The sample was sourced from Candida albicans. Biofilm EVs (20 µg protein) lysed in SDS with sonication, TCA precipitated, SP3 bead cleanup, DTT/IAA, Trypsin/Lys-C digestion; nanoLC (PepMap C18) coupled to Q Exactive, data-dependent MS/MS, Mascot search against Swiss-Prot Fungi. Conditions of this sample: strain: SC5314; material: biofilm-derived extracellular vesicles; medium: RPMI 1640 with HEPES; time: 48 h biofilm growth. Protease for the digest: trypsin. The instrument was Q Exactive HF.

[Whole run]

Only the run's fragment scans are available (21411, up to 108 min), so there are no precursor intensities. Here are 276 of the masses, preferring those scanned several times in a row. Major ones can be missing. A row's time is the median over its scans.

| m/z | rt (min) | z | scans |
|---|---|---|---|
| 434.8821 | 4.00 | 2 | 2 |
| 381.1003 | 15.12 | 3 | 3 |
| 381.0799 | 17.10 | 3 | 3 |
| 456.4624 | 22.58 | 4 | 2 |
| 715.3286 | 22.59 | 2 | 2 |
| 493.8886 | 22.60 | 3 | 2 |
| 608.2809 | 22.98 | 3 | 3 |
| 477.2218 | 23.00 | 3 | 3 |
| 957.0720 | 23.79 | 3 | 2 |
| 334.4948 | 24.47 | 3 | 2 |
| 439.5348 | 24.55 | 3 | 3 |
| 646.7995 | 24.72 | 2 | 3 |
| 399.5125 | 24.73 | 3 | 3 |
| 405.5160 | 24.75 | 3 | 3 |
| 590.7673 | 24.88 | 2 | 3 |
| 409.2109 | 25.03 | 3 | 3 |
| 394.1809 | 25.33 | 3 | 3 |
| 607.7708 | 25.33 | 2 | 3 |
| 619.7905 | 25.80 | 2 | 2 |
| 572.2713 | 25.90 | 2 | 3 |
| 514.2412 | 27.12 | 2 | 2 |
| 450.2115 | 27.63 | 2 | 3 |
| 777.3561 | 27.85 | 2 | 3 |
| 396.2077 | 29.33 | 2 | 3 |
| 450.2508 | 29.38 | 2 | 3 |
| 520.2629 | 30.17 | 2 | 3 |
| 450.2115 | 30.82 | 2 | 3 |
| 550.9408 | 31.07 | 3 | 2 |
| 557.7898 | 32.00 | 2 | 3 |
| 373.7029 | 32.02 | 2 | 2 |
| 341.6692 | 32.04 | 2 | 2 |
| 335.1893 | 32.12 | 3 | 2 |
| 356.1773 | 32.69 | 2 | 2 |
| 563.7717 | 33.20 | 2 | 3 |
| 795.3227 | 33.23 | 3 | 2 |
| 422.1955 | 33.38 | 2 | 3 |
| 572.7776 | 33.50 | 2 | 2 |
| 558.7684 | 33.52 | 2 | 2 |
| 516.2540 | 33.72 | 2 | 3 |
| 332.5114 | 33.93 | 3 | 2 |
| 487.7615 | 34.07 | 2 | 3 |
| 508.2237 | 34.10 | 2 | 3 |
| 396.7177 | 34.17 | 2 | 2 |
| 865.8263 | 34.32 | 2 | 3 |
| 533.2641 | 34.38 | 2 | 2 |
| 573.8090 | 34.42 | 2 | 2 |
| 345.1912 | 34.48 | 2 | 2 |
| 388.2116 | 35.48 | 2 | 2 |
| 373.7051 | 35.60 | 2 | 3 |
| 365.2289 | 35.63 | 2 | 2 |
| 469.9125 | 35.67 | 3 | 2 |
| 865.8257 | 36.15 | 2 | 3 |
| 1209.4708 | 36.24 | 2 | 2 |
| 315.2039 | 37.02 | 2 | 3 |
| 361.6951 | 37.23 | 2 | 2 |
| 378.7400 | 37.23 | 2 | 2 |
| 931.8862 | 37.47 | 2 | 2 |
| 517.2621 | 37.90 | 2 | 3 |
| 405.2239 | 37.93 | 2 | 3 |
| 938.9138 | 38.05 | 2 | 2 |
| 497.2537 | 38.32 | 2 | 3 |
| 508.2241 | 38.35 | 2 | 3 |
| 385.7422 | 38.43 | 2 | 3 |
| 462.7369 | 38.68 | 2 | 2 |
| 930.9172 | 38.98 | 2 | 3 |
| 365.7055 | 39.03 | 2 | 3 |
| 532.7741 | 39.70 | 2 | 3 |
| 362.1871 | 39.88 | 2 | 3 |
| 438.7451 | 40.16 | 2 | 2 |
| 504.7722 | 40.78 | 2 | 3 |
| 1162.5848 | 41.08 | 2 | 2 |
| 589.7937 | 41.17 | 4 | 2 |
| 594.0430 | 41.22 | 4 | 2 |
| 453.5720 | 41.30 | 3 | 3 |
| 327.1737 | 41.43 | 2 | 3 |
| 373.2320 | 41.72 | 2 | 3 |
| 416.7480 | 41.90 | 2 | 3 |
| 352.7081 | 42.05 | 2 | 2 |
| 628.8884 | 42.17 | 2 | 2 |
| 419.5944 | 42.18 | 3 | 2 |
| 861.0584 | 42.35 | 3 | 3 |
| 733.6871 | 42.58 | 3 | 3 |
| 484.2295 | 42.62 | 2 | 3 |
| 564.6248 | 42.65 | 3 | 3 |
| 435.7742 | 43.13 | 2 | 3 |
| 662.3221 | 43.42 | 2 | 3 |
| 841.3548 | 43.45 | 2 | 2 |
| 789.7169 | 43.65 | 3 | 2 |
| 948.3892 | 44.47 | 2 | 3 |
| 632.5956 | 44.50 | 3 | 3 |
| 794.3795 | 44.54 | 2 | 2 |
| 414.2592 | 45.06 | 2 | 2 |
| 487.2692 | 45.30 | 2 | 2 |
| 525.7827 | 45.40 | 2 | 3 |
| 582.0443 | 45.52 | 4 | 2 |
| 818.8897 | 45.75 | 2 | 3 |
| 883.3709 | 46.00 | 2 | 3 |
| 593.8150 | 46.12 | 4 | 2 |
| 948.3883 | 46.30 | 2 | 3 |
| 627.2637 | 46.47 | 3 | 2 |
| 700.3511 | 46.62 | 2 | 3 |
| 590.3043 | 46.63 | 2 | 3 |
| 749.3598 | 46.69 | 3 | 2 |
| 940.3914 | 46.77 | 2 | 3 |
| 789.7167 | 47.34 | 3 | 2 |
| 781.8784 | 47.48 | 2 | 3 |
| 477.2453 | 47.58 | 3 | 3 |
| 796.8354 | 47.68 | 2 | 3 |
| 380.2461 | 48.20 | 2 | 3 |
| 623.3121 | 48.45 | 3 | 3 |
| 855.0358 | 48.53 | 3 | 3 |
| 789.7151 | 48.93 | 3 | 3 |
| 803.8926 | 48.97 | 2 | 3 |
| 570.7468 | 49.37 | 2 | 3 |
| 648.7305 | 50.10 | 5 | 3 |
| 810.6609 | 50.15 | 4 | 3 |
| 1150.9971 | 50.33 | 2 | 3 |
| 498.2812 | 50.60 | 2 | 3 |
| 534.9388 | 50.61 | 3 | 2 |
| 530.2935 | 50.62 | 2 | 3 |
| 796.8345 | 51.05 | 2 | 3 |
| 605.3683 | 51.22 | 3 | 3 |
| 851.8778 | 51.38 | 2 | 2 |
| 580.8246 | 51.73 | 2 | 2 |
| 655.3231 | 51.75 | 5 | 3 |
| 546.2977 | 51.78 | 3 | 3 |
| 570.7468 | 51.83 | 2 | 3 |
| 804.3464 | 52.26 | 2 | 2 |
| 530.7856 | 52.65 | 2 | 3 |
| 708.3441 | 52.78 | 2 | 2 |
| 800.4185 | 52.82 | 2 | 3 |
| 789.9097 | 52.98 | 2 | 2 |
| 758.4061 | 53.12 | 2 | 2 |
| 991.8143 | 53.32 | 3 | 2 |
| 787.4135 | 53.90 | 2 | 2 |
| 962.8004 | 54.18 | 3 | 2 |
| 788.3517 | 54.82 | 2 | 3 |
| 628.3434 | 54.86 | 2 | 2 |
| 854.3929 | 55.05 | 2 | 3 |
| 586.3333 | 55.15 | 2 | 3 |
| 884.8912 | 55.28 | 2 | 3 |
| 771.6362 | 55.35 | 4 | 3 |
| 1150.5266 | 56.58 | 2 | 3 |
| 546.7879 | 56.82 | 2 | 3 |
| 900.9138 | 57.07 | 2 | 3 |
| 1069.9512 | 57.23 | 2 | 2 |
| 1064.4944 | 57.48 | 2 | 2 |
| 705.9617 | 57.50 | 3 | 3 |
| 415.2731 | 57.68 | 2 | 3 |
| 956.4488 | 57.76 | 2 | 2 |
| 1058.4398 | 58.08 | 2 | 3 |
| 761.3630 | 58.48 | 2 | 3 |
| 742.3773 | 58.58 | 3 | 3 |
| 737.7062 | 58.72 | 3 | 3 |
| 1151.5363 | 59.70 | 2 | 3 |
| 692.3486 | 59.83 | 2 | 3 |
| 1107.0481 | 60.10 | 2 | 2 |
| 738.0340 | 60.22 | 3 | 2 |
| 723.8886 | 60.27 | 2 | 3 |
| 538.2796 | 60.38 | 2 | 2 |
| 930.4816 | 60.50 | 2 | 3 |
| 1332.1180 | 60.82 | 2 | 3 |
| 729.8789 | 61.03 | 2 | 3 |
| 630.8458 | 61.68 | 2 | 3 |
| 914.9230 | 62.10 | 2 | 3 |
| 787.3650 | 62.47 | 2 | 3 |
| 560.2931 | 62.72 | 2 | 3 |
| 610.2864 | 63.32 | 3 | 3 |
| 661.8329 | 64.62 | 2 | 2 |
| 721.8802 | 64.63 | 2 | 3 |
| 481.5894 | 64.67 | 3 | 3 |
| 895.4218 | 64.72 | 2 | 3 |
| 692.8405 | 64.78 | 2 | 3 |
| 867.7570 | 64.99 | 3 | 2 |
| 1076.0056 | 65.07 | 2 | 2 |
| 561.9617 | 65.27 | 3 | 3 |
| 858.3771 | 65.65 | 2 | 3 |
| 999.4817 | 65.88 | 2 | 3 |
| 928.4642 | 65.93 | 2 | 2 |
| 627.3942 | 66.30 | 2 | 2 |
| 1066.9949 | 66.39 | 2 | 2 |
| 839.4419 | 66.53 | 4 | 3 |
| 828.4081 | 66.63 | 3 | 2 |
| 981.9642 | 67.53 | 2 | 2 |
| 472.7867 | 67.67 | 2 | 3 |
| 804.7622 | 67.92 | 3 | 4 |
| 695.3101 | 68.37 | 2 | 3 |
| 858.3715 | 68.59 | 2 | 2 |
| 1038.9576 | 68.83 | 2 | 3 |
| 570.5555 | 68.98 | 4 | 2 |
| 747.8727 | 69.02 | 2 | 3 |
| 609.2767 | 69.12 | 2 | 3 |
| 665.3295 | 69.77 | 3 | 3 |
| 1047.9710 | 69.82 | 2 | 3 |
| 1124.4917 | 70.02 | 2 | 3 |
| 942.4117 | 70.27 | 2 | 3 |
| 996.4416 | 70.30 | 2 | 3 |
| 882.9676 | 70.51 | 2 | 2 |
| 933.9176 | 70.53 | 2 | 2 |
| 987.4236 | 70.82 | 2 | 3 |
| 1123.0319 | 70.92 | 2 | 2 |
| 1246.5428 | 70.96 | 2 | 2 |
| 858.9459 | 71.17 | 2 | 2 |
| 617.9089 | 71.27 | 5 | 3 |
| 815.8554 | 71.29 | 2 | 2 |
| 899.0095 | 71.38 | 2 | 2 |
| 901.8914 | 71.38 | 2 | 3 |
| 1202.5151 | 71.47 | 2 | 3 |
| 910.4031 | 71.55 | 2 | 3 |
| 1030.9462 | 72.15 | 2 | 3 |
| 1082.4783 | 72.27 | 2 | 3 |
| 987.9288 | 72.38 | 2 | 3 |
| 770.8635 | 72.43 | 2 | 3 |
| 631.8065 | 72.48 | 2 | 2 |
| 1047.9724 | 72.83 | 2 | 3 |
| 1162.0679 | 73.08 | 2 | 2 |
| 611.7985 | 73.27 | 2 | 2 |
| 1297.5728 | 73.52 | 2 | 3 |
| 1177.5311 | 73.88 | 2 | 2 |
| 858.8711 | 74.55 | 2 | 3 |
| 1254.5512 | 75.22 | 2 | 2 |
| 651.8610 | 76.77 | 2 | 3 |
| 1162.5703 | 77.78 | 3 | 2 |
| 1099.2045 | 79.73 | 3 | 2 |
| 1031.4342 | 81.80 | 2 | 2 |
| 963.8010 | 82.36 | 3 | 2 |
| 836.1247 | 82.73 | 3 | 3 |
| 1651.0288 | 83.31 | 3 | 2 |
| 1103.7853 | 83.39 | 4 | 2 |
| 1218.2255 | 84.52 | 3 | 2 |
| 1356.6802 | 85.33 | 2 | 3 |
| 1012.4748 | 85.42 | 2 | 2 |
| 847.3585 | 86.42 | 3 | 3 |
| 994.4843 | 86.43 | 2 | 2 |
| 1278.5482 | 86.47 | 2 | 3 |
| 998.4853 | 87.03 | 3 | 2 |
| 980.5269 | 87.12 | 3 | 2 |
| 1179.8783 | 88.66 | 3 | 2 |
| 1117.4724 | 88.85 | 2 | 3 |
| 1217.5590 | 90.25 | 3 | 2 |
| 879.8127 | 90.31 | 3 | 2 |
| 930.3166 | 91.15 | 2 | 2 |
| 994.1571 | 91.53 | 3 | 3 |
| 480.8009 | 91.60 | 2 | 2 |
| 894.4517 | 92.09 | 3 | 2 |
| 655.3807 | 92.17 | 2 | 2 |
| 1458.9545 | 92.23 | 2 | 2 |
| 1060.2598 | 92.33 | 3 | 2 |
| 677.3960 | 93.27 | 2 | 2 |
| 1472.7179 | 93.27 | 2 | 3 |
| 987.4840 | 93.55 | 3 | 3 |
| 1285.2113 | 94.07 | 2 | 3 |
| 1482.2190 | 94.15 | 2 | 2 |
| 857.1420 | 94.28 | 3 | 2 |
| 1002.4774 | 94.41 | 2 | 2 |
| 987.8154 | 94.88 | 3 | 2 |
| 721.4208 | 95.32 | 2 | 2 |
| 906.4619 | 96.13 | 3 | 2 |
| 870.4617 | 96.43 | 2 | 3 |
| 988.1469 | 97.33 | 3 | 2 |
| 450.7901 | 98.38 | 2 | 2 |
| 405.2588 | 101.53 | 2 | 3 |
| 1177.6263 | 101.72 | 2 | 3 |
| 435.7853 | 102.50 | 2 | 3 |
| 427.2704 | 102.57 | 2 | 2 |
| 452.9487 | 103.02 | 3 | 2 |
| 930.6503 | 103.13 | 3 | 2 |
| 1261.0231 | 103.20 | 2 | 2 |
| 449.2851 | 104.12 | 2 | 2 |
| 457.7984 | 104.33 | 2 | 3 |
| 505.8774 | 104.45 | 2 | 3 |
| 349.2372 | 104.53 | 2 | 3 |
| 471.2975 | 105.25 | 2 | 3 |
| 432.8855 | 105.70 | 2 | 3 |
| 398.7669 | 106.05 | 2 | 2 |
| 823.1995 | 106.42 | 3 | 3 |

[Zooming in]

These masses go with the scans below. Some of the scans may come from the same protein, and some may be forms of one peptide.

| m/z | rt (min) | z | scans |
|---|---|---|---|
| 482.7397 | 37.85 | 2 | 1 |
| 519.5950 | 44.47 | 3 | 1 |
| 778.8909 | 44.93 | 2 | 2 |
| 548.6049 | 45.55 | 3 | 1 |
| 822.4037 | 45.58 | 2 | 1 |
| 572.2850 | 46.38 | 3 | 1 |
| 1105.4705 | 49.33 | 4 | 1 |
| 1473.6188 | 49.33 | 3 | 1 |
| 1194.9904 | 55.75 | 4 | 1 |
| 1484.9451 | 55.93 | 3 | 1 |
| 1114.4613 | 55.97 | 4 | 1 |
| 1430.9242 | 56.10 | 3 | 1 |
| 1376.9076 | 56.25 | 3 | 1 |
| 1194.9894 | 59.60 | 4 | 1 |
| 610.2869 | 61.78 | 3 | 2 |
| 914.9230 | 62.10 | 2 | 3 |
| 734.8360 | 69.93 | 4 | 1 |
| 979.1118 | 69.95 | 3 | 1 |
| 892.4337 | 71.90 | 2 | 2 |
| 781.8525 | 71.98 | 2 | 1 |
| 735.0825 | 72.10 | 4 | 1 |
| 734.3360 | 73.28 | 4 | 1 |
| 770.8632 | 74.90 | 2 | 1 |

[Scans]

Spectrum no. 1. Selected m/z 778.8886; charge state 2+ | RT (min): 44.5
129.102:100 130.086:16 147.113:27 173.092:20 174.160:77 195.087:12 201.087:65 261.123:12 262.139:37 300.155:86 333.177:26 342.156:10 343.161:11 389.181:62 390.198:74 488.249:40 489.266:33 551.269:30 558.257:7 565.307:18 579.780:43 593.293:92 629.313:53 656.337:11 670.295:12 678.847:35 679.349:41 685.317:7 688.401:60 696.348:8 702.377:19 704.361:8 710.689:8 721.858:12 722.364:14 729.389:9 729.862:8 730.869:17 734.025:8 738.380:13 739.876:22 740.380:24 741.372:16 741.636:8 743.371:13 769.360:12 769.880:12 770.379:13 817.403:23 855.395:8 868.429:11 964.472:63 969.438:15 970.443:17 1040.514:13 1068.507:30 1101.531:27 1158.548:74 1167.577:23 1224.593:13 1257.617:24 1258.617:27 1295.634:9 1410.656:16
Fragment ions: y1 at 147.113, y2 at 262.139, y3 at 333.177, y4 at 390.198, y5 at 489.266, y7 at 702.377, y8 at 817.403, y9 at 964.472, y10 at 1101.531, y10++ at 551.269, y11 at 1158.548, y11++ at 579.780, y12 at 1257.617, y12++ at 629.313, y13++ at 678.847, y14++ at 743.371, b2 at 201.087, b3 at 300.155, b8 at 855.395, b9 at 969.438, b10 at 1068.507, b11 at 1167.577, b12 at 1224.593, b13 at 1295.634, b14 at 1410.656, y1-H2O at 129.102, y1-NH3 at 130.086, b7-H2O at 722.364, a2 at 173.092, a10 at 1040.514, prec-H2O++ at 769.880, prec-NH3++ at 770.379, int(GH) at 195.087, int(GHF) at 342.156, int(VGAD) at 343.161, y13++ 13C at 679.349, b9 13C at 970.443, y12 13C at 1258.617
Putative IDs:
1) AEVVGHFDNVVGADK (confidence 0.99)

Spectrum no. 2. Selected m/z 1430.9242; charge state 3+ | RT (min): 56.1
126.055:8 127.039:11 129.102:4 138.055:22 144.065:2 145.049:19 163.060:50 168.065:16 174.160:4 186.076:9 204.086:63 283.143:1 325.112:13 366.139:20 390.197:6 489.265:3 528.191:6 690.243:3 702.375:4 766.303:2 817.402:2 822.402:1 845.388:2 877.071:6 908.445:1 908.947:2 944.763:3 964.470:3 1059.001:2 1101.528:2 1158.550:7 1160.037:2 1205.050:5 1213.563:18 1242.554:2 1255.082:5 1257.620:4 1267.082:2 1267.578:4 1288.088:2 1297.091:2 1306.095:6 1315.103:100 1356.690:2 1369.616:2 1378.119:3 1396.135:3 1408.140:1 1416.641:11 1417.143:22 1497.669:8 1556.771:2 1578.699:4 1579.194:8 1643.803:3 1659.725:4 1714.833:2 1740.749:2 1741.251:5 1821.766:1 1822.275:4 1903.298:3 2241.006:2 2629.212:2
Fragment ions: y4 at 390.197, y5 at 489.265, y7 at 702.375, y8 at 817.402, y9 at 964.470, y10 at 1101.528, y11 at 1158.550, y12 at 1257.620, y13 at 1356.690, y15 at 1556.771, y16 at 1643.803, y16++ at 822.402, y17 at 1714.833, y18++ at 908.445, y1-H2O at 129.102, b7-NH3 at 766.303, b17-NH3 at 1821.766, a2 at 283.143, oxonium HexNAc fragment at 138.055, oxonium HexNAc fragment at 144.065, oxonium HexNAc-2H2O at 168.065, oxonium HexNAc-H2O at 186.076, oxonium HexNAc at 204.086, oxonium HexHexNAc at 366.139, oxonium Hex2HexNAc at 528.191, Y1+++ at 877.071, Y2+++ at 944.763, Y0++ at 1213.563, Y1++ at 1315.103, Y2++ at 1416.641, Y3++ at 1497.669, Y4++ at 1578.699, Y5++ at 1659.725, Y1 at 2629.212, y18++ 13C at 908.947, Y2++ 13C at 1417.143, Y4++ 13C at 1579.194
Putative IDs:
1) YFGN(HexNAc2Hex9)ETASAEVVGHFDNVVGADK (confidence 0.90)

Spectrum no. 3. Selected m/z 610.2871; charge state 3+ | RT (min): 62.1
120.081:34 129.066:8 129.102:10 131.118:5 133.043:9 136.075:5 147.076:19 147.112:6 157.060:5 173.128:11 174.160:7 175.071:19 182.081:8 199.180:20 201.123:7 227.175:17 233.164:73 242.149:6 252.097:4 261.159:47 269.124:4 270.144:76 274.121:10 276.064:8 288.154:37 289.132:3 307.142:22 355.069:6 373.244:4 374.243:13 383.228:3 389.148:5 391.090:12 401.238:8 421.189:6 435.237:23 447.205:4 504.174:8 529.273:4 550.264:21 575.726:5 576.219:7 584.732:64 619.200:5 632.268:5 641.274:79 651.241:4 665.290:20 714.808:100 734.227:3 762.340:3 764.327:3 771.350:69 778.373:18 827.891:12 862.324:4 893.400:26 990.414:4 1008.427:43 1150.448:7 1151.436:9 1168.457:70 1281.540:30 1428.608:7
Fragment ions: y1 at 147.112, y2 at 307.142, y3 at 435.237, y4 at 550.264, y5 at 665.290, y6 at 778.373, y7 at 893.400, y7++ at 447.205, y8 at 1008.427, y9 at 1168.457, y9++ at 584.732, y10 at 1281.540, y10++ at 641.274, y11 at 1428.608, y11++ at 714.808, y12++ at 771.350, y13++ at 827.891, b2 at 175.071, b3 at 288.154, b4 at 401.238, y1-H2O at 129.102, y2-H2O at 289.132, y8-H2O at 990.414, y9-H2O at 1150.448, y9-NH3 at 1151.436, y9-H2O++ at 575.726, y9-NH3++ at 576.219, y10-H2O++ at 632.268, y12-H2O++ at 762.340, b2-H2O at 157.060, b3-H2O at 270.144, b4-H2O at 383.228, a2 at 147.076, a4 at 373.244, int(SI-CO) at 173.128, int(IL-CO) at 199.180, int(SI) at 201.123, int(IL) at 227.175, int(LF-CO) at 233.164, int(LF) at 261.159, int(LC(cam)) at 274.121, int(C(cam)D) at 276.064, int(ILF) at 374.243, int(LC(cam)D) at 389.148, int(C(cam)DD) at 391.090, int(FLC(cam)) at 421.189, int(LC(cam)DD) at 504.174, immonium F at 120.081, immonium C(cam) at 133.043
Putative IDs:
1) SSILFLC(cam)DDLDDKC(cam)K (confidence 0.99)

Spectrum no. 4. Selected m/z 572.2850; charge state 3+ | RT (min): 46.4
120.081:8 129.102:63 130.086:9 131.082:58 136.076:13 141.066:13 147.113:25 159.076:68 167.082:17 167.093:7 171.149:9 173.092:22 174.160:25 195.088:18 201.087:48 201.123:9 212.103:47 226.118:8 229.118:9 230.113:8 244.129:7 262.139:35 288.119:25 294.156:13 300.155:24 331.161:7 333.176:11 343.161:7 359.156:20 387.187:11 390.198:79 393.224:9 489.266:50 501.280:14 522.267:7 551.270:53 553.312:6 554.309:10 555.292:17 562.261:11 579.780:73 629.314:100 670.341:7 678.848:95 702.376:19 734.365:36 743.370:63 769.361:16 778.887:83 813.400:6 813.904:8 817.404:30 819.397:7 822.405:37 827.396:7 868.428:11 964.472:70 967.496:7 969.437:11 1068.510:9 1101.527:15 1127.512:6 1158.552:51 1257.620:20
Against scan 1, this peptide measures about 158.07 Da heavier. Shared peaks include scan 1's y10, y10++, y11, y11++, y12, y12++, y13++ and y14++. Shifted by that mass: that scan's b2 to 359.156 (b4 here), b9 to 1127.512 (b11 here).
Fragment ions: y1 at 147.113, y2 at 262.139, y3 at 333.176, y3++ at 167.093, y4 at 390.198, y5 at 489.266, y7 at 702.376, y8 at 817.404, y9 at 964.472, y10 at 1101.527, y10++ at 551.270, y11 at 1158.552, y11++ at 579.780, y12 at 1257.620, y12++ at 629.314, y13++ at 678.848, y14++ at 743.370, y15++ at 778.887, y16++ at 822.405, b2 at 159.076, b3 at 230.113, b4 at 359.156, b11 at 1127.512, y1-H2O at 129.102, y1-NH3 at 130.086, y2-H2O at 244.129, y13-NH3++ at 670.341, y14-H2O++ at 734.365, y16-H2O++ at 813.400, b2-H2O at 141.066, b3-H2O at 212.103, a2 at 131.082, a4 at 331.161, int(AE-CO) at 173.092, int(GH) at 195.088, int(AE) at 201.087, int(EV-CO) at 201.123, int(EV) at 229.118, int(SAE) at 288.119, int(VGH) at 294.156, int(AEV) at 300.155, int(VGAD) at 343.161, int(SAEV) at 387.187, int(VVGH) at 393.224, immonium F at 120.081, y16-H2O++ 13C at 813.904
Putative IDs:
1) ASAEVVGHFDNVVGADK (confidence 0.99)

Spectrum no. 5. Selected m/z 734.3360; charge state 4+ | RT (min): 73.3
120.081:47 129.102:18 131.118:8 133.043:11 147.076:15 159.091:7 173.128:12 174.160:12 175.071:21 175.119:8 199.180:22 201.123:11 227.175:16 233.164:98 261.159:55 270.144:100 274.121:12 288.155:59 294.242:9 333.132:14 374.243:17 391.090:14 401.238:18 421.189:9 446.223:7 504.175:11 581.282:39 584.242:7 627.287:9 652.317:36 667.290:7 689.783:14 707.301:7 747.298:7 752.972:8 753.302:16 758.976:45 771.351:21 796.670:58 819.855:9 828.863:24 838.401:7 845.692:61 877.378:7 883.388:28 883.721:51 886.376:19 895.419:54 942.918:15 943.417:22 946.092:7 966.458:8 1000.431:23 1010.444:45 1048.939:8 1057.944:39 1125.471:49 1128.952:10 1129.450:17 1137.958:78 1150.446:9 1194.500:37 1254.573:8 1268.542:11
Against scan 3, this peptide measures about 1105.48 Da heavier. The peaks in common include scan 3's b2, b3 and b4.
Fragment ions: y1 at 175.119, y4 at 581.282, y5 at 652.317, y6 at 838.401, y7 at 895.419, y8 at 1010.444, b2 at 175.071, b3 at 288.155, b4 at 401.238, y13-NH3++ at 819.855, y14-NH3++ at 877.378, y17-NH3++ at 1048.939, y18-NH3++ at 1128.952, b3-H2O at 270.144, a2 at 147.076, int(ILF) at 374.243, int(C(cam)DD) at 391.090, int(FLC(cam)) at 421.189, int(LC(cam)DD) at 504.175, immonium F at 120.081, immonium C(cam) at 133.043, immonium W at 159.091, y18-NH3++ 13C at 1129.450
Putative IDs:
1) SSILFLC(cam)DDLDDKC(cam)KNDGWAGYWR (confidence 0.90)

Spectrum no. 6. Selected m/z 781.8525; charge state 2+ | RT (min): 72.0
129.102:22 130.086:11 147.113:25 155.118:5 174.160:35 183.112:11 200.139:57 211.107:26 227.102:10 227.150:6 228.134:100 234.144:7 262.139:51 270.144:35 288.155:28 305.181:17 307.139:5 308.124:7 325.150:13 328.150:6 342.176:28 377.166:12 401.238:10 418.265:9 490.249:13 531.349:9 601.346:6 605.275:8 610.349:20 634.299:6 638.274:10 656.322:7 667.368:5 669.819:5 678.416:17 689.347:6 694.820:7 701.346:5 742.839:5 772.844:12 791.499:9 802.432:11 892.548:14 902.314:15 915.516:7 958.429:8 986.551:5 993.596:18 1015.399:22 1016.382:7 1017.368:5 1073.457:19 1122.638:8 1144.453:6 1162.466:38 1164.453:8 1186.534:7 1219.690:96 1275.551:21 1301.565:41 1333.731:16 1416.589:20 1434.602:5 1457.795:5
Compared with scan 3, this peptide measures about 266.15 Da lighter. Shared peaks include scan 3's b3, b4 and y1. Moved by the same mass, divided by the ion's charge: scan 3's y9 to 902.314 (y7 here), y10 to 1015.399 (y8 here), y11 to 1162.466 (y9 here), y12++ to 638.274 (y10++ here), y13++ to 694.820 (y11++ here).
Fragment ions: y1 at 147.113, y2 at 262.139, y3 at 377.166, y4 at 490.249, y5 at 605.275, y7 at 902.314, y8 at 1015.399, y9 at 1162.466, y10 at 1275.551, y10++ at 638.274, y11++ at 694.820, b3 at 288.155, b4 at 401.238, b8 at 958.429, b9 at 1073.457, b10 at 1186.534, b11 at 1301.565, b12 at 1416.589, y1-H2O at 129.102, y1-NH3 at 130.086, y9-H2O at 1144.453, b3-H2O at 270.144, prec-H2O++ at 772.844
Putative IDs:
1) SSILFLC(cam)DDLDDK, carrying a sodium ion in place of a proton (+21.982 Da) at an undetermined site (confidence 0.90)

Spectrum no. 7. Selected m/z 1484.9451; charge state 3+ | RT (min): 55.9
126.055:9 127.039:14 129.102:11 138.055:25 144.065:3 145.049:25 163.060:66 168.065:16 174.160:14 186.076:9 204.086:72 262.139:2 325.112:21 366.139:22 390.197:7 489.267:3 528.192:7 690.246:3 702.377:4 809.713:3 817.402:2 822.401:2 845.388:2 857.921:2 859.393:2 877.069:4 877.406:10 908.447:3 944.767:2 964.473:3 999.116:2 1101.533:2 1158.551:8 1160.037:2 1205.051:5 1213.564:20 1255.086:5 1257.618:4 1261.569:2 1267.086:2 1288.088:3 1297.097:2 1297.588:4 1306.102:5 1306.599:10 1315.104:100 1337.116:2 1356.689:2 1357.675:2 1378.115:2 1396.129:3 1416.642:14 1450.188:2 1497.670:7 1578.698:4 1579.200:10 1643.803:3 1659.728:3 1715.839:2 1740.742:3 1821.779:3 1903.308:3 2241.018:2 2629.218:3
Fragment ions: y2 at 262.139, y4 at 390.197, y5 at 489.267, y7 at 702.377, y8 at 817.402, y9 at 964.473, y10 at 1101.533, y11 at 1158.551, y12 at 1257.618, y13 at 1356.689, y16 at 1643.803, y16++ at 822.401, y17++ at 857.921, y18++ at 908.447, y1-H2O at 129.102, b17-NH3 at 1821.779, oxonium HexNAc fragment at 138.055, oxonium HexNAc fragment at 144.065, oxonium HexNAc-2H2O at 168.065, oxonium HexNAc-H2O at 186.076, oxonium HexNAc at 204.086, oxonium HexHexNAc at 366.139, oxonium Hex2HexNAc at 528.192, Y1+++ at 877.069, Y2+++ at 944.767, Y0++ at 1213.564, Y1++ at 1315.104, Y2++ at 1416.642, Y3++ at 1497.670, Y4++ at 1578.698, Y5++ at 1659.728, Y1 at 2629.218, Y1+++ 13C at 877.406, Y4++ 13C at 1579.200
Putative IDs:
1) YFGN(HexNAc2Hex10)ETASAEVVGHFDNVVGADK (confidence 0.90)

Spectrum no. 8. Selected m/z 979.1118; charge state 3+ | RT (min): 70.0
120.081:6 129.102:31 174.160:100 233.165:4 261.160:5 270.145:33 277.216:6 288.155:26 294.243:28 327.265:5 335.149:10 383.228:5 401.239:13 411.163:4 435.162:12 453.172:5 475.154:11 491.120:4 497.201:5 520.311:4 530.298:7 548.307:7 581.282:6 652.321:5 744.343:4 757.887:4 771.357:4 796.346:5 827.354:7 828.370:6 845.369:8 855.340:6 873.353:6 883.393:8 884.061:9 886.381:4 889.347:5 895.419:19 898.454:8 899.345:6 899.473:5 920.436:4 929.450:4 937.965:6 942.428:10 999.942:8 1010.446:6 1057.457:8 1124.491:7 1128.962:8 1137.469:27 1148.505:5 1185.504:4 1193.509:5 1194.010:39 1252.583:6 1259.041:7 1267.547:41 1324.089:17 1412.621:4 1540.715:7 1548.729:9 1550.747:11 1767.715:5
Fragment ions: y4 at 581.282, y5 at 652.321, y7 at 895.419, y8 at 1010.446, y9 at 1124.491, y10 at 1252.583, y11 at 1412.621, y12 at 1540.715, y13++ at 828.370, y15++ at 942.428, y16++ at 999.942, y17++ at 1057.457, y18++ at 1137.469, y19++ at 1194.010, y20++ at 1267.547, y21++ at 1324.089, b3 at 288.155, b4 at 401.239, b5 at 548.307, y18-NH3++ at 1128.962, y19-NH3++ at 1185.504, y20-NH3++ at 1259.041, b3-H2O at 270.145, b4-H2O at 383.228, b5-H2O at 530.298, a5 at 520.311, int(LF-CO) at 233.165, int(LF) at 261.160, immonium F at 120.081
Putative IDs:
1) SSILFLC(cam)DDLDDKC(cam)KNDGWAGYWR as its M+1 isotope (confidence 0.99)

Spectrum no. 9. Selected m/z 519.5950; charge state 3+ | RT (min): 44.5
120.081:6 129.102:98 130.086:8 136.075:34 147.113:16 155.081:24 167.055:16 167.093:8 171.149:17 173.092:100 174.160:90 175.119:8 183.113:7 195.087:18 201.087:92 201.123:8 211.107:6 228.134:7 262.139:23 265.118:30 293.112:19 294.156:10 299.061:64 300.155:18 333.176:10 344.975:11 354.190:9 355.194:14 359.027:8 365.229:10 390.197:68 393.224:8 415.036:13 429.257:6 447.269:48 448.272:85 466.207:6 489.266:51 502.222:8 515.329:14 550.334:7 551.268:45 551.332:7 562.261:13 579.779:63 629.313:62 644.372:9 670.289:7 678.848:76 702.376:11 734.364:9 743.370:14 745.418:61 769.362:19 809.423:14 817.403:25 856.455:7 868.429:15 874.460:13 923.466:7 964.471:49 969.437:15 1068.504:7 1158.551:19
The same neutral mass as scan 1, in a different charge state and at about the same time. The peaks in common include that scan's y8, y9, y10++, y11, y11++, y12++, y13++ and y14++.
Fragment ions: y1 at 147.113, y2 at 262.139, y3 at 333.176, y3++ at 167.093, y4 at 390.197, y5 at 489.266, y7 at 702.376, y8 at 817.403, y9 at 964.471, y10++ at 551.268, y11 at 1158.551, y11++ at 579.779, y12++ at 629.313, y13++ at 678.848, y14++ at 743.370, b2 at 201.087, b3 at 300.155, b9 at 969.437, b10 at 1068.504, y1-H2O at 129.102, y1-NH3 at 130.086, y14-H2O++ at 734.364, a2 at 173.092, int(GH) at 195.087, int(VGA) at 228.134, int(VGH) at 294.156, int(VVGH) at 393.224, immonium F at 120.081
Putative IDs:
1) AEVVGHFDNVVGADK (confidence 0.99)

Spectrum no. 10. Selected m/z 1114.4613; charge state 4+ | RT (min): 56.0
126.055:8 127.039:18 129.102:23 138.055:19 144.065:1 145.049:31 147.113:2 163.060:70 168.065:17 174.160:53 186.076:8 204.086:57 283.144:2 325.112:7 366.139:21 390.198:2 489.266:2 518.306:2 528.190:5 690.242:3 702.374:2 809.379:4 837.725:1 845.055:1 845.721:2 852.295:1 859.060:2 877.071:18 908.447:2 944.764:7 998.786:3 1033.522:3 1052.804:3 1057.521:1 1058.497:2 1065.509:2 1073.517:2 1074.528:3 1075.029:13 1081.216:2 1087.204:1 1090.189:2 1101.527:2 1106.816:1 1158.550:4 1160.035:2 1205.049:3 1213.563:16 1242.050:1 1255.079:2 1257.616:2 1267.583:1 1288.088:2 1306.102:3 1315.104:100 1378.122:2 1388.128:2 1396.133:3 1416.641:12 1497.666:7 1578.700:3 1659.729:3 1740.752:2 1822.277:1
Fragment ions: y1 at 147.113, y4 at 390.198, y5 at 489.266, y7 at 702.374, y10 at 1101.527, y11 at 1158.550, y12 at 1257.616, y18++ at 908.447, y21++ at 1058.497, y1-H2O at 129.102, a2 at 283.144, oxonium HexNAc fragment at 138.055, oxonium HexNAc fragment at 144.065, oxonium HexNAc-2H2O at 168.065, oxonium HexNAc-H2O at 186.076, oxonium HexNAc at 204.086, oxonium HexHexNAc at 366.139, oxonium Hex2HexNAc at 528.190, Y0+++ at 809.379, Y1+++ at 877.071, Y2+++ at 944.764, Y3+++ at 998.786, Y4+++ at 1052.804, Y5+++ at 1106.816, Y0++ at 1213.563, Y1++ at 1315.104, Y2++ at 1416.641, Y3++ at 1497.666, Y4++ at 1578.700, Y5++ at 1659.729
Putative IDs:
1) YFGNETASAEVVGHFDNVVGADK with an N-glycan of about 2029 Da, composition not settled (confidence 0.90)

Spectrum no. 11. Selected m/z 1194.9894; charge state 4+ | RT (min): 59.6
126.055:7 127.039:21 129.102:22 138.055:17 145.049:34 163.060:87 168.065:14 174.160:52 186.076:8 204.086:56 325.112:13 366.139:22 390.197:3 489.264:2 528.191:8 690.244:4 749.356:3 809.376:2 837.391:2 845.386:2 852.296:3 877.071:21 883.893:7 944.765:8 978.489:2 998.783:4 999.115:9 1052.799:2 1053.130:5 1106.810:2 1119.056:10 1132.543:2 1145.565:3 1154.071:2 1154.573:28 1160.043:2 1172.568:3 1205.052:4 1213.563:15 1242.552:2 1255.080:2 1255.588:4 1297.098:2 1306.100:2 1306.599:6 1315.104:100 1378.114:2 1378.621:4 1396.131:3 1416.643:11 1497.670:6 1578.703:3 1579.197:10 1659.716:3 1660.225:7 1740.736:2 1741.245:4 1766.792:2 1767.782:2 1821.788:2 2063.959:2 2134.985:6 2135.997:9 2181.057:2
Fragment ions: -
Putative IDs: not identified

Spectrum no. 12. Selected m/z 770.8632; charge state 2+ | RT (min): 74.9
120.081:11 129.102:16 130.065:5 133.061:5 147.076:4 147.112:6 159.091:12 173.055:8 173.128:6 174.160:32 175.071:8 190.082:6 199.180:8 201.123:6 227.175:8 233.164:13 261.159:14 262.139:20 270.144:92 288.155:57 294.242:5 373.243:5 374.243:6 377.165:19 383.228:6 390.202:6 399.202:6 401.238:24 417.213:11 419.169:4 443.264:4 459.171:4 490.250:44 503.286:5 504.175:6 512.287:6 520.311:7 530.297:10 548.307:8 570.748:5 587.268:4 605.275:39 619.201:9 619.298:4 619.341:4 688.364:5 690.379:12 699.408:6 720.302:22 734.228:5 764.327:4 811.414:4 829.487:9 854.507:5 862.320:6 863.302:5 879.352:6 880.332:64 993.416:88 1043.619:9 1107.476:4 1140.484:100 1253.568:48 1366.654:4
Compared with scan 6, this peptide measures about 21.98 Da lighter. Recurring here: that scan's b3, b4, y1, y2, y3, y4 and y5. Moved by the same mass: that scan's y7 to 880.332, y8 to 993.416, y9 to 1140.484, y10 to 1253.568.
Fragment ions: y1 at 147.112, y2 at 262.139, y3 at 377.165, y4 at 490.250, y5 at 605.275, y6 at 720.302, y7 at 880.332, y8 at 993.416, y9 at 1140.484, y9++ at 570.748, y10 at 1253.568, y11 at 1366.654, b2 at 175.071, b3 at 288.155, b4 at 401.238, b5 at 548.307, y1-H2O at 129.102, y5-H2O at 587.268, y7-H2O at 862.320, y7-NH3 at 863.302, b3-H2O at 270.144, b4-H2O at 383.228, b5-H2O at 530.297, a2 at 147.076, a4 at 373.243, a5 at 520.311, int(SI-CO) at 173.128, int(IL-CO) at 199.180, int(SI) at 201.123, int(IL) at 227.175, int(LF-CO) at 233.164, int(LF) at 261.159, int(ILF) at 374.243, int(DDLD) at 459.171, int(LC(cam)DD) at 504.175, immonium F at 120.081
Putative IDs:
1) SSILFLC(cam)DDLDDK (confidence 0.99)

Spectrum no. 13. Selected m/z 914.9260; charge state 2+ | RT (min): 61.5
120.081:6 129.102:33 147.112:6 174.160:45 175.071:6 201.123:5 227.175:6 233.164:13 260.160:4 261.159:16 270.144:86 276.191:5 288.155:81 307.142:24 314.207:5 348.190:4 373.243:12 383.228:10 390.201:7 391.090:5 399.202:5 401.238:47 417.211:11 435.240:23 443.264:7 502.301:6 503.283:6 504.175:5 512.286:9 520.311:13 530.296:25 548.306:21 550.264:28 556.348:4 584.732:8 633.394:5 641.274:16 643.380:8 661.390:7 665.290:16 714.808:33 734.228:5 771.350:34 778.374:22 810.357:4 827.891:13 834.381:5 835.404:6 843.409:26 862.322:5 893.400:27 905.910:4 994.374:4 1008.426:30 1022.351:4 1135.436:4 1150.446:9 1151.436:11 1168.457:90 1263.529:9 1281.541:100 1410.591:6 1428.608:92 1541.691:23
The same neutral mass as scan 3, at another charge. Recurring here: scan 3's y9, y9++, y10, y10++, y11, y11++, y12++ and y13++.
Fragment ions: y1 at 147.112, y2 at 307.142, y3 at 435.240, y4 at 550.264, y5 at 665.290, y6 at 778.374, y7 at 893.400, y8 at 1008.426, y9 at 1168.457, y9++ at 584.732, y10 at 1281.541, y10++ at 641.274, y11 at 1428.608, y11++ at 714.808, y12 at 1541.691, y12++ at 771.350, y13++ at 827.891, b2 at 175.071, b3 at 288.155, b4 at 401.238, b5 at 548.306, b6 at 661.390, y1-H2O at 129.102, y9-H2O at 1150.446, y9-NH3 at 1151.436, y10-H2O at 1263.529, y11-H2O at 1410.591, b3-H2O at 270.144, b4-H2O at 383.228, b5-H2O at 530.296, b6-H2O at 643.380, a3 at 260.160, a4 at 373.243, a5 at 520.311, a6 at 633.394, prec-H2O++ at 905.910, int(SI) at 201.123, int(IL) at 227.175, int(LF-CO) at 233.164, int(LF) at 261.159, int(SIL) at 314.207, int(C(cam)DD) at 391.090, int(LC(cam)DD) at 504.175, immonium F at 120.081
Putative IDs:
1) SSILFLC(cam)DDLDDKC(cam)K (confidence 0.99)

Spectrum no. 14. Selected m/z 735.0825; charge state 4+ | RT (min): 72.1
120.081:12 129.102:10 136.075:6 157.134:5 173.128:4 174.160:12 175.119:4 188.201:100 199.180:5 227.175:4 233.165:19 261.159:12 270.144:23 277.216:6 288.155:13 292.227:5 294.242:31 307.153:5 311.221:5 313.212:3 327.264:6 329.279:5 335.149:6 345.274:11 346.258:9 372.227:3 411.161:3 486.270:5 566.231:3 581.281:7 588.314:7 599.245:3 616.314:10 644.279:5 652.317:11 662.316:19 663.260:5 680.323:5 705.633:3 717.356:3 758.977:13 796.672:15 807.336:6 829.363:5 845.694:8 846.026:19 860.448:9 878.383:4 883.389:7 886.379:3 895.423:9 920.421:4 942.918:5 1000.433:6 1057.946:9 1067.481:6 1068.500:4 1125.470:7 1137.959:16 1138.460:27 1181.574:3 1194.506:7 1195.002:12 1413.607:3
Fragment ions: y1 at 175.119, y4 at 581.281, y5 at 652.317, y7 at 895.423, y9 at 1125.470, y11 at 1413.607, y14++ at 886.379, y15++ at 942.918, y16++ at 1000.433, y17++ at 1057.946, y17+++ at 705.633, y18++ at 1137.959, y18+++ at 758.977, y19++ at 1194.506, y19+++ at 796.672, y20+++ at 845.694, y21+++ at 883.389, b3 at 288.155, b3-H2O at 270.144, immonium F at 120.081, immonium Y at 136.075, y20+++ 13C at 846.026, y18++ 13C at 1138.460, y19++ 13C at 1195.002
Putative IDs:
1) SSILFLC(cam)DDLDDKC(cam)KN(deam)DGWAGYWR as its M+2 isotope (confidence 0.90)

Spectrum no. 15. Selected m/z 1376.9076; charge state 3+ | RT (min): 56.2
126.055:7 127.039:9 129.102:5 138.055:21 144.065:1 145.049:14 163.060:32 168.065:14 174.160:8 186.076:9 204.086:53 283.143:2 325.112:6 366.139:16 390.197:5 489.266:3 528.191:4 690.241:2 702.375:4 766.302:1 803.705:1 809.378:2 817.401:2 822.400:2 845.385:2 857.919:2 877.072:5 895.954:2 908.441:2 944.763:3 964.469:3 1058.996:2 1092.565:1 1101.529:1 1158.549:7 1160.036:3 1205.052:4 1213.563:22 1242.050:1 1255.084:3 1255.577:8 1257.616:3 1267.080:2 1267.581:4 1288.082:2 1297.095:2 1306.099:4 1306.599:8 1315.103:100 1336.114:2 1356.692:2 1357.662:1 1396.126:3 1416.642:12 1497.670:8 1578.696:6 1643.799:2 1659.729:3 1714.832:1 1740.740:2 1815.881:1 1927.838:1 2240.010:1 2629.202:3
Fragment ions: y4 at 390.197, y5 at 489.266, y7 at 702.375, y8 at 817.401, y9 at 964.469, y10 at 1101.529, y11 at 1158.549, y12 at 1257.616, y13 at 1356.692, y16 at 1643.799, y16++ at 822.400, y17 at 1714.832, y17++ at 857.919, y18 at 1815.881, y18++ at 908.441, y1-H2O at 129.102, b7-NH3 at 766.302, a2 at 283.143, oxonium HexNAc fragment at 138.055, oxonium HexNAc fragment at 144.065, oxonium HexNAc-2H2O at 168.065, oxonium HexNAc-H2O at 186.076, oxonium HexNAc at 204.086, oxonium HexHexNAc at 366.139, oxonium Hex2HexNAc at 528.191, Y0+++ at 809.378, Y1+++ at 877.072, Y2+++ at 944.763, Y0++ at 1213.563, Y1++ at 1315.103, Y2++ at 1416.642, Y3++ at 1497.670, Y4++ at 1578.696, Y5++ at 1659.729, Y1 at 2629.202
Putative IDs:
1) YFGN(HexNAc2Hex8)ETASAEVVGHFDNVVGADK (confidence 0.90)

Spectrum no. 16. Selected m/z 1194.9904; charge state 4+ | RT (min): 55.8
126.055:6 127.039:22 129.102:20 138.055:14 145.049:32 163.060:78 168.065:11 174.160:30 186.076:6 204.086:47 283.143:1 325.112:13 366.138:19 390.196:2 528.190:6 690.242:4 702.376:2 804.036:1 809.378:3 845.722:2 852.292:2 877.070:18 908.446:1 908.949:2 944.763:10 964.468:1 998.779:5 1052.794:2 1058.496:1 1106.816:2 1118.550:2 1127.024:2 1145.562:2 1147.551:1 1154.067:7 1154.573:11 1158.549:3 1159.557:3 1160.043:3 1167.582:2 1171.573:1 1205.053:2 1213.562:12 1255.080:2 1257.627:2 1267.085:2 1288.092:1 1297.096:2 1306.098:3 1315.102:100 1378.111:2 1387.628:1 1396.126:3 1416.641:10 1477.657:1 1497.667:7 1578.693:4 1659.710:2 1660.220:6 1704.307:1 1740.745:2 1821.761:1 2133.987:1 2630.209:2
Fragment ions: y4 at 390.196, y7 at 702.376, y9 at 964.468, y11 at 1158.549, y12 at 1257.627, y18++ at 908.446, y21++ at 1058.496, y1-H2O at 129.102, b17-NH3 at 1821.761, a2 at 283.143, oxonium HexNAc fragment at 138.055, oxonium HexNAc-2H2O at 168.065, oxonium HexNAc-H2O at 186.076, oxonium HexNAc at 204.086, oxonium HexHexNAc at 366.138, oxonium Hex2HexNAc at 528.190, Y0+++ at 809.378, Y1+++ at 877.070, Y2+++ at 944.763, Y3+++ at 998.779, Y4+++ at 1052.794, Y5+++ at 1106.816, Y0++ at 1213.562, Y1++ at 1315.102, Y2++ at 1416.641, Y3++ at 1497.667, Y4++ at 1578.693, Y5++ at 1659.710, y18++ 13C at 908.949, y11 13C at 1159.557, Y5++ 13C at 1660.220
Putative IDs:
1) YFGN(HexNAc2Hex12)ETASAEVVGHFDNVVGADK (confidence 0.90)

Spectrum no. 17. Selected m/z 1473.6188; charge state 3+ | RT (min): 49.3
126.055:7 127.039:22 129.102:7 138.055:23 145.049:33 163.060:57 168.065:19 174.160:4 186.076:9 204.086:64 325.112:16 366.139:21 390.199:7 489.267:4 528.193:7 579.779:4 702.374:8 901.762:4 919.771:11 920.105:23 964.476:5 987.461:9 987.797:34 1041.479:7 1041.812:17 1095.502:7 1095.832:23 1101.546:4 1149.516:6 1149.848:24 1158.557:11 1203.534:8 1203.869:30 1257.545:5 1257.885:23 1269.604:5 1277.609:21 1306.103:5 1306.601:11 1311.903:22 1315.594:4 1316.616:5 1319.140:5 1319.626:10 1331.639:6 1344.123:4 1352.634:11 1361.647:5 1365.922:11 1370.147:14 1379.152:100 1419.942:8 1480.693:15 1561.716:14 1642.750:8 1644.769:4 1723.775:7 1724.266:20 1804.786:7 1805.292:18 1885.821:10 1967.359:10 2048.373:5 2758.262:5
Fragment ions: y4 at 390.199, y5 at 489.267, y7 at 702.374, y9 at 964.476, y11 at 1158.557, y11++ at 579.779, y1-H2O at 129.102, oxonium HexNAc fragment at 138.055, oxonium HexNAc-2H2O at 168.065, oxonium HexNAc-H2O at 186.076, oxonium HexNAc at 204.086, oxonium HexHexNAc at 366.139, oxonium Hex2HexNAc at 528.193, Y1+++ at 919.771, Y2+++ at 987.461, Y3+++ at 1041.479, Y4+++ at 1095.502, Y5+++ at 1149.516, Y0++ at 1277.609, Y1++ at 1379.152, Y2++ at 1480.693, Y3++ at 1561.716, Y4++ at 1642.750, Y5++ at 1723.775, Y1+++ 13C at 920.105, Y3+++ 13C at 1041.812, Y4+++ 13C at 1095.832, Y5+++ 13C at 1149.848, Y5++ 13C at 1724.266
Putative IDs:
1) KYFGN(HexNAc2Hex9)ETASAEVVGHFDNVVGADK (confidence 0.90)

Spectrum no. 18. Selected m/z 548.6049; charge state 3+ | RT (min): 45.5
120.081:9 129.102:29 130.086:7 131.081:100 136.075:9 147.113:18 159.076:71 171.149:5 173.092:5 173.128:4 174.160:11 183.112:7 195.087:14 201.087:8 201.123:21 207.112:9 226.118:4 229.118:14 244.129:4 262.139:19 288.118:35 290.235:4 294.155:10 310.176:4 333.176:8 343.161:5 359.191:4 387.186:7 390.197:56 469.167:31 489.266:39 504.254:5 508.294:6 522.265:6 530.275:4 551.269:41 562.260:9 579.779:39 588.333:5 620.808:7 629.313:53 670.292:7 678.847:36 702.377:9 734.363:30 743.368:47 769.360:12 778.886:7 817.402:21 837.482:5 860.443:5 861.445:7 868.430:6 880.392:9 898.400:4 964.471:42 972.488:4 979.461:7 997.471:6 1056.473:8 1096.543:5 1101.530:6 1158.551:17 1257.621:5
Relative to scan 4, the neutral mass is about 71.04 Da lighter. The peaks in common include that scan's y10++, y11, y11++, y12, y12++, y13++, y14++ and y15++. Shifted by that mass: scan 4's b3 to 159.076 (b2 here), b4 to 288.118 (b3 here), b11 to 1056.473 (b10 here).
Fragment ions: y1 at 147.113, y2 at 262.139, y3 at 333.176, y4 at 390.197, y5 at 489.266, y6 at 588.333, y7 at 702.377, y8 at 817.402, y9 at 964.471, y10 at 1101.530, y10++ at 551.269, y11 at 1158.551, y11++ at 579.779, y12 at 1257.621, y12++ at 629.313, y13++ at 678.847, y14++ at 743.368, y15++ at 778.886, b2 at 159.076, b3 at 288.118, b4 at 387.186, b10 at 1056.473, y1-H2O at 129.102, y1-NH3 at 130.086, y2-H2O at 244.129, y14-H2O++ at 734.363, a2 at 131.081, a4 at 359.191, int(AE-CO) at 173.092, int(GH) at 195.087, int(AE) at 201.087, int(EV-CO) at 201.123, int(EV) at 229.118, int(VGH) at 294.155, int(VGAD) at 343.161, immonium F at 120.081
Putative IDs:
1) SAEVVGHFDNVVGADK (confidence 0.99)

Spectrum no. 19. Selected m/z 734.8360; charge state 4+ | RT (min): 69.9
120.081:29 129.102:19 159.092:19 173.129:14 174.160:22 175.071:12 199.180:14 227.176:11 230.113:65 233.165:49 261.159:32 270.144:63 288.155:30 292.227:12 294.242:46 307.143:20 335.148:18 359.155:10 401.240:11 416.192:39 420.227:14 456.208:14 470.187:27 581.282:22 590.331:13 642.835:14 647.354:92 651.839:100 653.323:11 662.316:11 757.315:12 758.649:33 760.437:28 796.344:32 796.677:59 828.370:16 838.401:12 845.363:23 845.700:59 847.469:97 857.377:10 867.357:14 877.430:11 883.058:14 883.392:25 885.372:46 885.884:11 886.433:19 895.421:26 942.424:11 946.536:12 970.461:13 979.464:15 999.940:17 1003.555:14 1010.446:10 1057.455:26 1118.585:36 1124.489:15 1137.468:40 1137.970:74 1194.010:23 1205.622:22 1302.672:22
Fragment ions: y4 at 581.282, y6 at 838.401, y7 at 895.421, y8 at 1010.446, y9 at 1124.489, y13++ at 828.370, y14++ at 885.884, y15++ at 942.424, y16++ at 999.940, y17++ at 1057.455, y18++ at 1137.468, y18+++ at 758.649, y19++ at 1194.010, y19+++ at 796.344, y20+++ at 845.363, y21+++ at 883.058, b2 at 175.071, b3 at 288.155, b4 at 401.240, b3-H2O at 270.144, int(DDK) at 359.155, immonium F at 120.081, immonium W at 159.092, y19+++ 13C at 796.677, y20+++ 13C at 845.700, y21+++ 13C at 883.392, y18++ 13C at 1137.970
Putative IDs:
1) SSILFLC(cam)DDLDDKC(cam)KNDGWAGYWR as its M+2 isotope (confidence 0.99)

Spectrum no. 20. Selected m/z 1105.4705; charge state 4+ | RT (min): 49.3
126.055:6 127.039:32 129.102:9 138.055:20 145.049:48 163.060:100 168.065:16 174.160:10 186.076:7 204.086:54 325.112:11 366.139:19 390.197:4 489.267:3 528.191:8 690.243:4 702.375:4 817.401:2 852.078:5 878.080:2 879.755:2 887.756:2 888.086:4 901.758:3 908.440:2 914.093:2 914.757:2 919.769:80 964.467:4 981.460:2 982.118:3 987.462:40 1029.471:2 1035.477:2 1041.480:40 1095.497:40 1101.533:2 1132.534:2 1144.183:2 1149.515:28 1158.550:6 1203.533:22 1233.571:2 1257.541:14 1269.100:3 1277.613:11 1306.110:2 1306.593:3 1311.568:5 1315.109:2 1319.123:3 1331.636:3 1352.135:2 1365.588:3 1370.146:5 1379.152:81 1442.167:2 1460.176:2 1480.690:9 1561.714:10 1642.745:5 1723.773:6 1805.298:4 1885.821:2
Fragment ions: y4 at 390.197, y5 at 489.267, y7 at 702.375, y8 at 817.401, y9 at 964.467, y10 at 1101.533, y11 at 1158.550, y18++ at 908.440, y1-H2O at 129.102, oxonium HexNAc fragment at 138.055, oxonium HexNAc-2H2O at 168.065, oxonium HexNAc-H2O at 186.076, oxonium HexNAc at 204.086, oxonium HexHexNAc at 366.139, oxonium Hex2HexNAc at 528.191, Y0+++ at 852.078, Y1+++ at 919.769, Y2+++ at 987.462, Y3+++ at 1041.480, Y4+++ at 1095.497, Y5+++ at 1149.515, Y0++ at 1277.613, Y1++ at 1379.152, Y2++ at 1480.690, Y3++ at 1561.714, Y4++ at 1642.745, Y5++ at 1723.773
Putative IDs:
1) KYFGN(HexNAc2Hex9)ETASAEVVGHFDNVVGADK (confidence 0.90)

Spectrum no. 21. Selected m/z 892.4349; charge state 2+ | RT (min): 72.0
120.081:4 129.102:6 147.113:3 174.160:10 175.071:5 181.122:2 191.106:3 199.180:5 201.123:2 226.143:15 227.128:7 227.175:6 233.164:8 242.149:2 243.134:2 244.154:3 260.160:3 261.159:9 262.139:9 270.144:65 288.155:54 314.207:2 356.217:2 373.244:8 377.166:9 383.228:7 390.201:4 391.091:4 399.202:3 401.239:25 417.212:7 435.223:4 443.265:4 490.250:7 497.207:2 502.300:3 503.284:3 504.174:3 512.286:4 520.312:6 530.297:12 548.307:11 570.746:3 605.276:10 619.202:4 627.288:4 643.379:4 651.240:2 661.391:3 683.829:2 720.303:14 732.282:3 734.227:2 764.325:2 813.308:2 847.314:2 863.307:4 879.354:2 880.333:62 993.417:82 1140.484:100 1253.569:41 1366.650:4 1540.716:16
Relative to scan 12, the neutral mass is about 243.14 Da heavier. Recurring here: scan 12's y5, y6, y7, y8, y9, y9++, y10 and y11.
Fragment ions: y1 at 147.113, y2 at 262.139, y3 at 377.166, y4 at 490.250, y5 at 605.276, y6 at 720.303, y7 at 880.333, y8 at 993.417, y8++ at 497.207, y9 at 1140.484, y9++ at 570.746, y10 at 1253.569, y10++ at 627.288, y11 at 1366.650, y11++ at 683.829, y13 at 1540.716, y1-H2O at 129.102, y7-NH3 at 863.307, int(SS) at 175.071, int(IL-CO) at 199.180, int(SI) at 201.123, int(IL) at 227.175, int(LF-CO) at 233.164, int(LF) at 261.159, int(SSI-H2O) at 270.144, int(SSI) at 288.155, int(SIL) at 314.207, int(C(cam)DD) at 391.091, int(SSIL) at 401.239, int(LC(cam)DD) at 504.174, immonium F at 120.081
Putative IDs:
1) DKSSILFLC(cam)DDLDDK (confidence 0.90)

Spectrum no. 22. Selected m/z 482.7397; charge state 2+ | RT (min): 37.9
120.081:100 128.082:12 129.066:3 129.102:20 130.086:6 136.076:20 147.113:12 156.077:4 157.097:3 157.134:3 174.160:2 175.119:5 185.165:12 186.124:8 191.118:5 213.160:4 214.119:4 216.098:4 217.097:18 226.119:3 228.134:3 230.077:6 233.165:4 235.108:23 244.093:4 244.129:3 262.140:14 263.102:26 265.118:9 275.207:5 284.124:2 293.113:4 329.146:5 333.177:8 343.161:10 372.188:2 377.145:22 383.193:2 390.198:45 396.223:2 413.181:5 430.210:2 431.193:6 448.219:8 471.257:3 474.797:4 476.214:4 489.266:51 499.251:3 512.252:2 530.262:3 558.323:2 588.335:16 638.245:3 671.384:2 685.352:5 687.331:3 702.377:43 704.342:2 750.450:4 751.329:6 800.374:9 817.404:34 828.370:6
Against scan 1, the neutral mass is about 592.30 Da lighter. Recurring here: scan 1's y1, y2, y3, y4, y5, y7 and y8. Shifted by that mass: scan 1's b8 to 263.102 (b2 here), b9 to 377.145 (b3 here), b10 to 476.214 (b4 here).
Fragment ions: y1 at 147.113, y2 at 262.140, y3 at 333.177, y4 at 390.198, y5 at 489.266, y6 at 588.335, y7 at 702.377, y8 at 817.404, b2 at 263.102, b3 at 377.145, b4 at 476.214, y1-H2O at 129.102, y1-NH3 at 130.086, y2-H2O at 244.129, y4-H2O at 372.188, y5-H2O at 471.257, y7-NH3 at 685.352, y8-NH3 at 800.374, a2 at 235.108, a4 at 448.219, int(GA) at 129.066, int(VG) at 157.097, int(NV-CO) at 186.124, int(NV) at 214.119, int(VGA) at 228.134, int(DN) at 230.077, int(GAD) at 244.093, int(DNV) at 329.146, int(VGAD) at 343.161, immonium F at 120.081
Putative IDs:
1) FDNVVGADK (confidence 0.99)

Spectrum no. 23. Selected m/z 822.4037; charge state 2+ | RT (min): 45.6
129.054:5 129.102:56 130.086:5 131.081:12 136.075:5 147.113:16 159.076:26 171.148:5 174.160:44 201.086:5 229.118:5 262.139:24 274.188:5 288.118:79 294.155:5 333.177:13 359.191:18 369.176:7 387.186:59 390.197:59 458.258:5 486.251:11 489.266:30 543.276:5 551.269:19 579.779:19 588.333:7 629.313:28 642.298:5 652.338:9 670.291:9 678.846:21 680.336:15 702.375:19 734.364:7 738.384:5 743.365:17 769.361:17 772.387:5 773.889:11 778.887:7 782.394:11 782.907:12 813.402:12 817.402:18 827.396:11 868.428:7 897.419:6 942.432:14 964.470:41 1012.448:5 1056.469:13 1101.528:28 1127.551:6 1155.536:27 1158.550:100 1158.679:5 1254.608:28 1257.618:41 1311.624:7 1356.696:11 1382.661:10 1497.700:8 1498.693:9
The same neutral mass as scan 18, in a different charge state and at about the same time. The peaks in common include scan 18's y10++, y11, y11++, y12, y12++, y13++, y14++ and y15++.
Fragment ions: y1 at 147.113, y2 at 262.139, y3 at 333.177, y4 at 390.197, y5 at 489.266, y6 at 588.333, y7 at 702.375, y8 at 817.402, y9 at 964.470, y10 at 1101.528, y10++ at 551.269, y11 at 1158.550, y11++ at 579.779, y12 at 1257.618, y12++ at 629.313, y13 at 1356.696, y13++ at 678.846, y14++ at 743.365, y15++ at 778.887, b2 at 159.076, b3 at 288.118, b4 at 387.186, b5 at 486.251, b6 at 543.276, b7 at 680.336, b8 at 827.396, b9 at 942.432, b10 at 1056.469, b11 at 1155.536, b12 at 1254.608, b13 at 1311.624, b14 at 1382.661, b15 at 1497.700, y1-H2O at 129.102, y1-NH3 at 130.086, y14-H2O++ at 734.364, b4-H2O at 369.176, a2 at 131.081, a4 at 359.191, a5 at 458.258, a7 at 652.338, a11 at 1127.551, prec-H2O++ at 813.402, int(AE) at 201.086, int(EV) at 229.118, int(VGH) at 294.155, b15 13C at 1498.693
Putative IDs:
1) SAEVVGHFDNVVGADK (confidence 0.99)

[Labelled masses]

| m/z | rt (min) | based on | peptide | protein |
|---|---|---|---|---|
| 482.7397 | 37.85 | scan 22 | FDNVVGADK | PRA1 |
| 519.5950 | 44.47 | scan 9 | AEVVGHFDNVVGADK | PRA1 |
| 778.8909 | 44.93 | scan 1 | AEVVGHFDNVVGADK | PRA1 |
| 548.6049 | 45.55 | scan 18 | SAEVVGHFDNVVGADK | PRA1 |
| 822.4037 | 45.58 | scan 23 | SAEVVGHFDNVVGADK | PRA1 |
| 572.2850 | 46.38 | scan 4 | ASAEVVGHFDNVVGADK | PRA1 |
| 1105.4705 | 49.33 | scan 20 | KYFGN(HexNAc2Hex9)ETASAEVVGHFDNVVGADK | PRA1 |
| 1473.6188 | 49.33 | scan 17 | KYFGN(HexNAc2Hex9)ETASAEVVGHFDNVVGADK | PRA1 |
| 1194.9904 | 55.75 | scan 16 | YFGN(HexNAc2Hex12)ETASAEVVGHFDNVVGADK | PRA1 |
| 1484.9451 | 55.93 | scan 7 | YFGN(HexNAc2Hex10)ETASAEVVGHFDNVVGADK | PRA1 |
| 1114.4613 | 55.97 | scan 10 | YFGNETASAEVVGHFDNVVGADK with an N-glycan of about 2029 Da, composition not settled | PRA1 |
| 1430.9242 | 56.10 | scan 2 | YFGN(HexNAc2Hex9)ETASAEVVGHFDNVVGADK | PRA1 |
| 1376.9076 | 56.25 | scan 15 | YFGN(HexNAc2Hex8)ETASAEVVGHFDNVVGADK | PRA1 |
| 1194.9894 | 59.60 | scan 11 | not assigned | - |
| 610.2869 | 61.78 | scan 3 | SSILFLC(cam)DDLDDKC(cam)K | PRA1 |
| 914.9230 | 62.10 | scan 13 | SSILFLC(cam)DDLDDKC(cam)K | PRA1 |
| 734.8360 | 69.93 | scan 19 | SSILFLC(cam)DDLDDKC(cam)KNDGWAGYWR as its M+2 isotope | PRA1 |
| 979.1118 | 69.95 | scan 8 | SSILFLC(cam)DDLDDKC(cam)KNDGWAGYWR as its M+1 isotope | PRA1 |
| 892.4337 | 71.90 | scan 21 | DKSSILFLC(cam)DDLDDK | PRA1 |
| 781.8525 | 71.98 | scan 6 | SSILFLC(cam)DDLDDK + a sodium ion in place of a proton (+21.982 Da) (site open) | PRA1 |
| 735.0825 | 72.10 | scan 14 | SSILFLC(cam)DDLDDKC(cam)KN(deam)DGWAGYWR as its M+2 isotope | PRA1 |
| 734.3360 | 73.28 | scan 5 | SSILFLC(cam)DDLDDKC(cam)KNDGWAGYWR | PRA1 |
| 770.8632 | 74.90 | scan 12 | SSILFLC(cam)DDLDDK | PRA1 |

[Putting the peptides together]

- Scans 1, 2, 3, 4, 5, 6, 7, 8, 9, 10, 12, 13, 14, 15, 16, 17, 18, 19, 20, 21, 22 and 23: 10 peptides of pH-regulated antigen PRA1 (PRA1, P87020). These scans cover residues 85-132 of its 299 residues.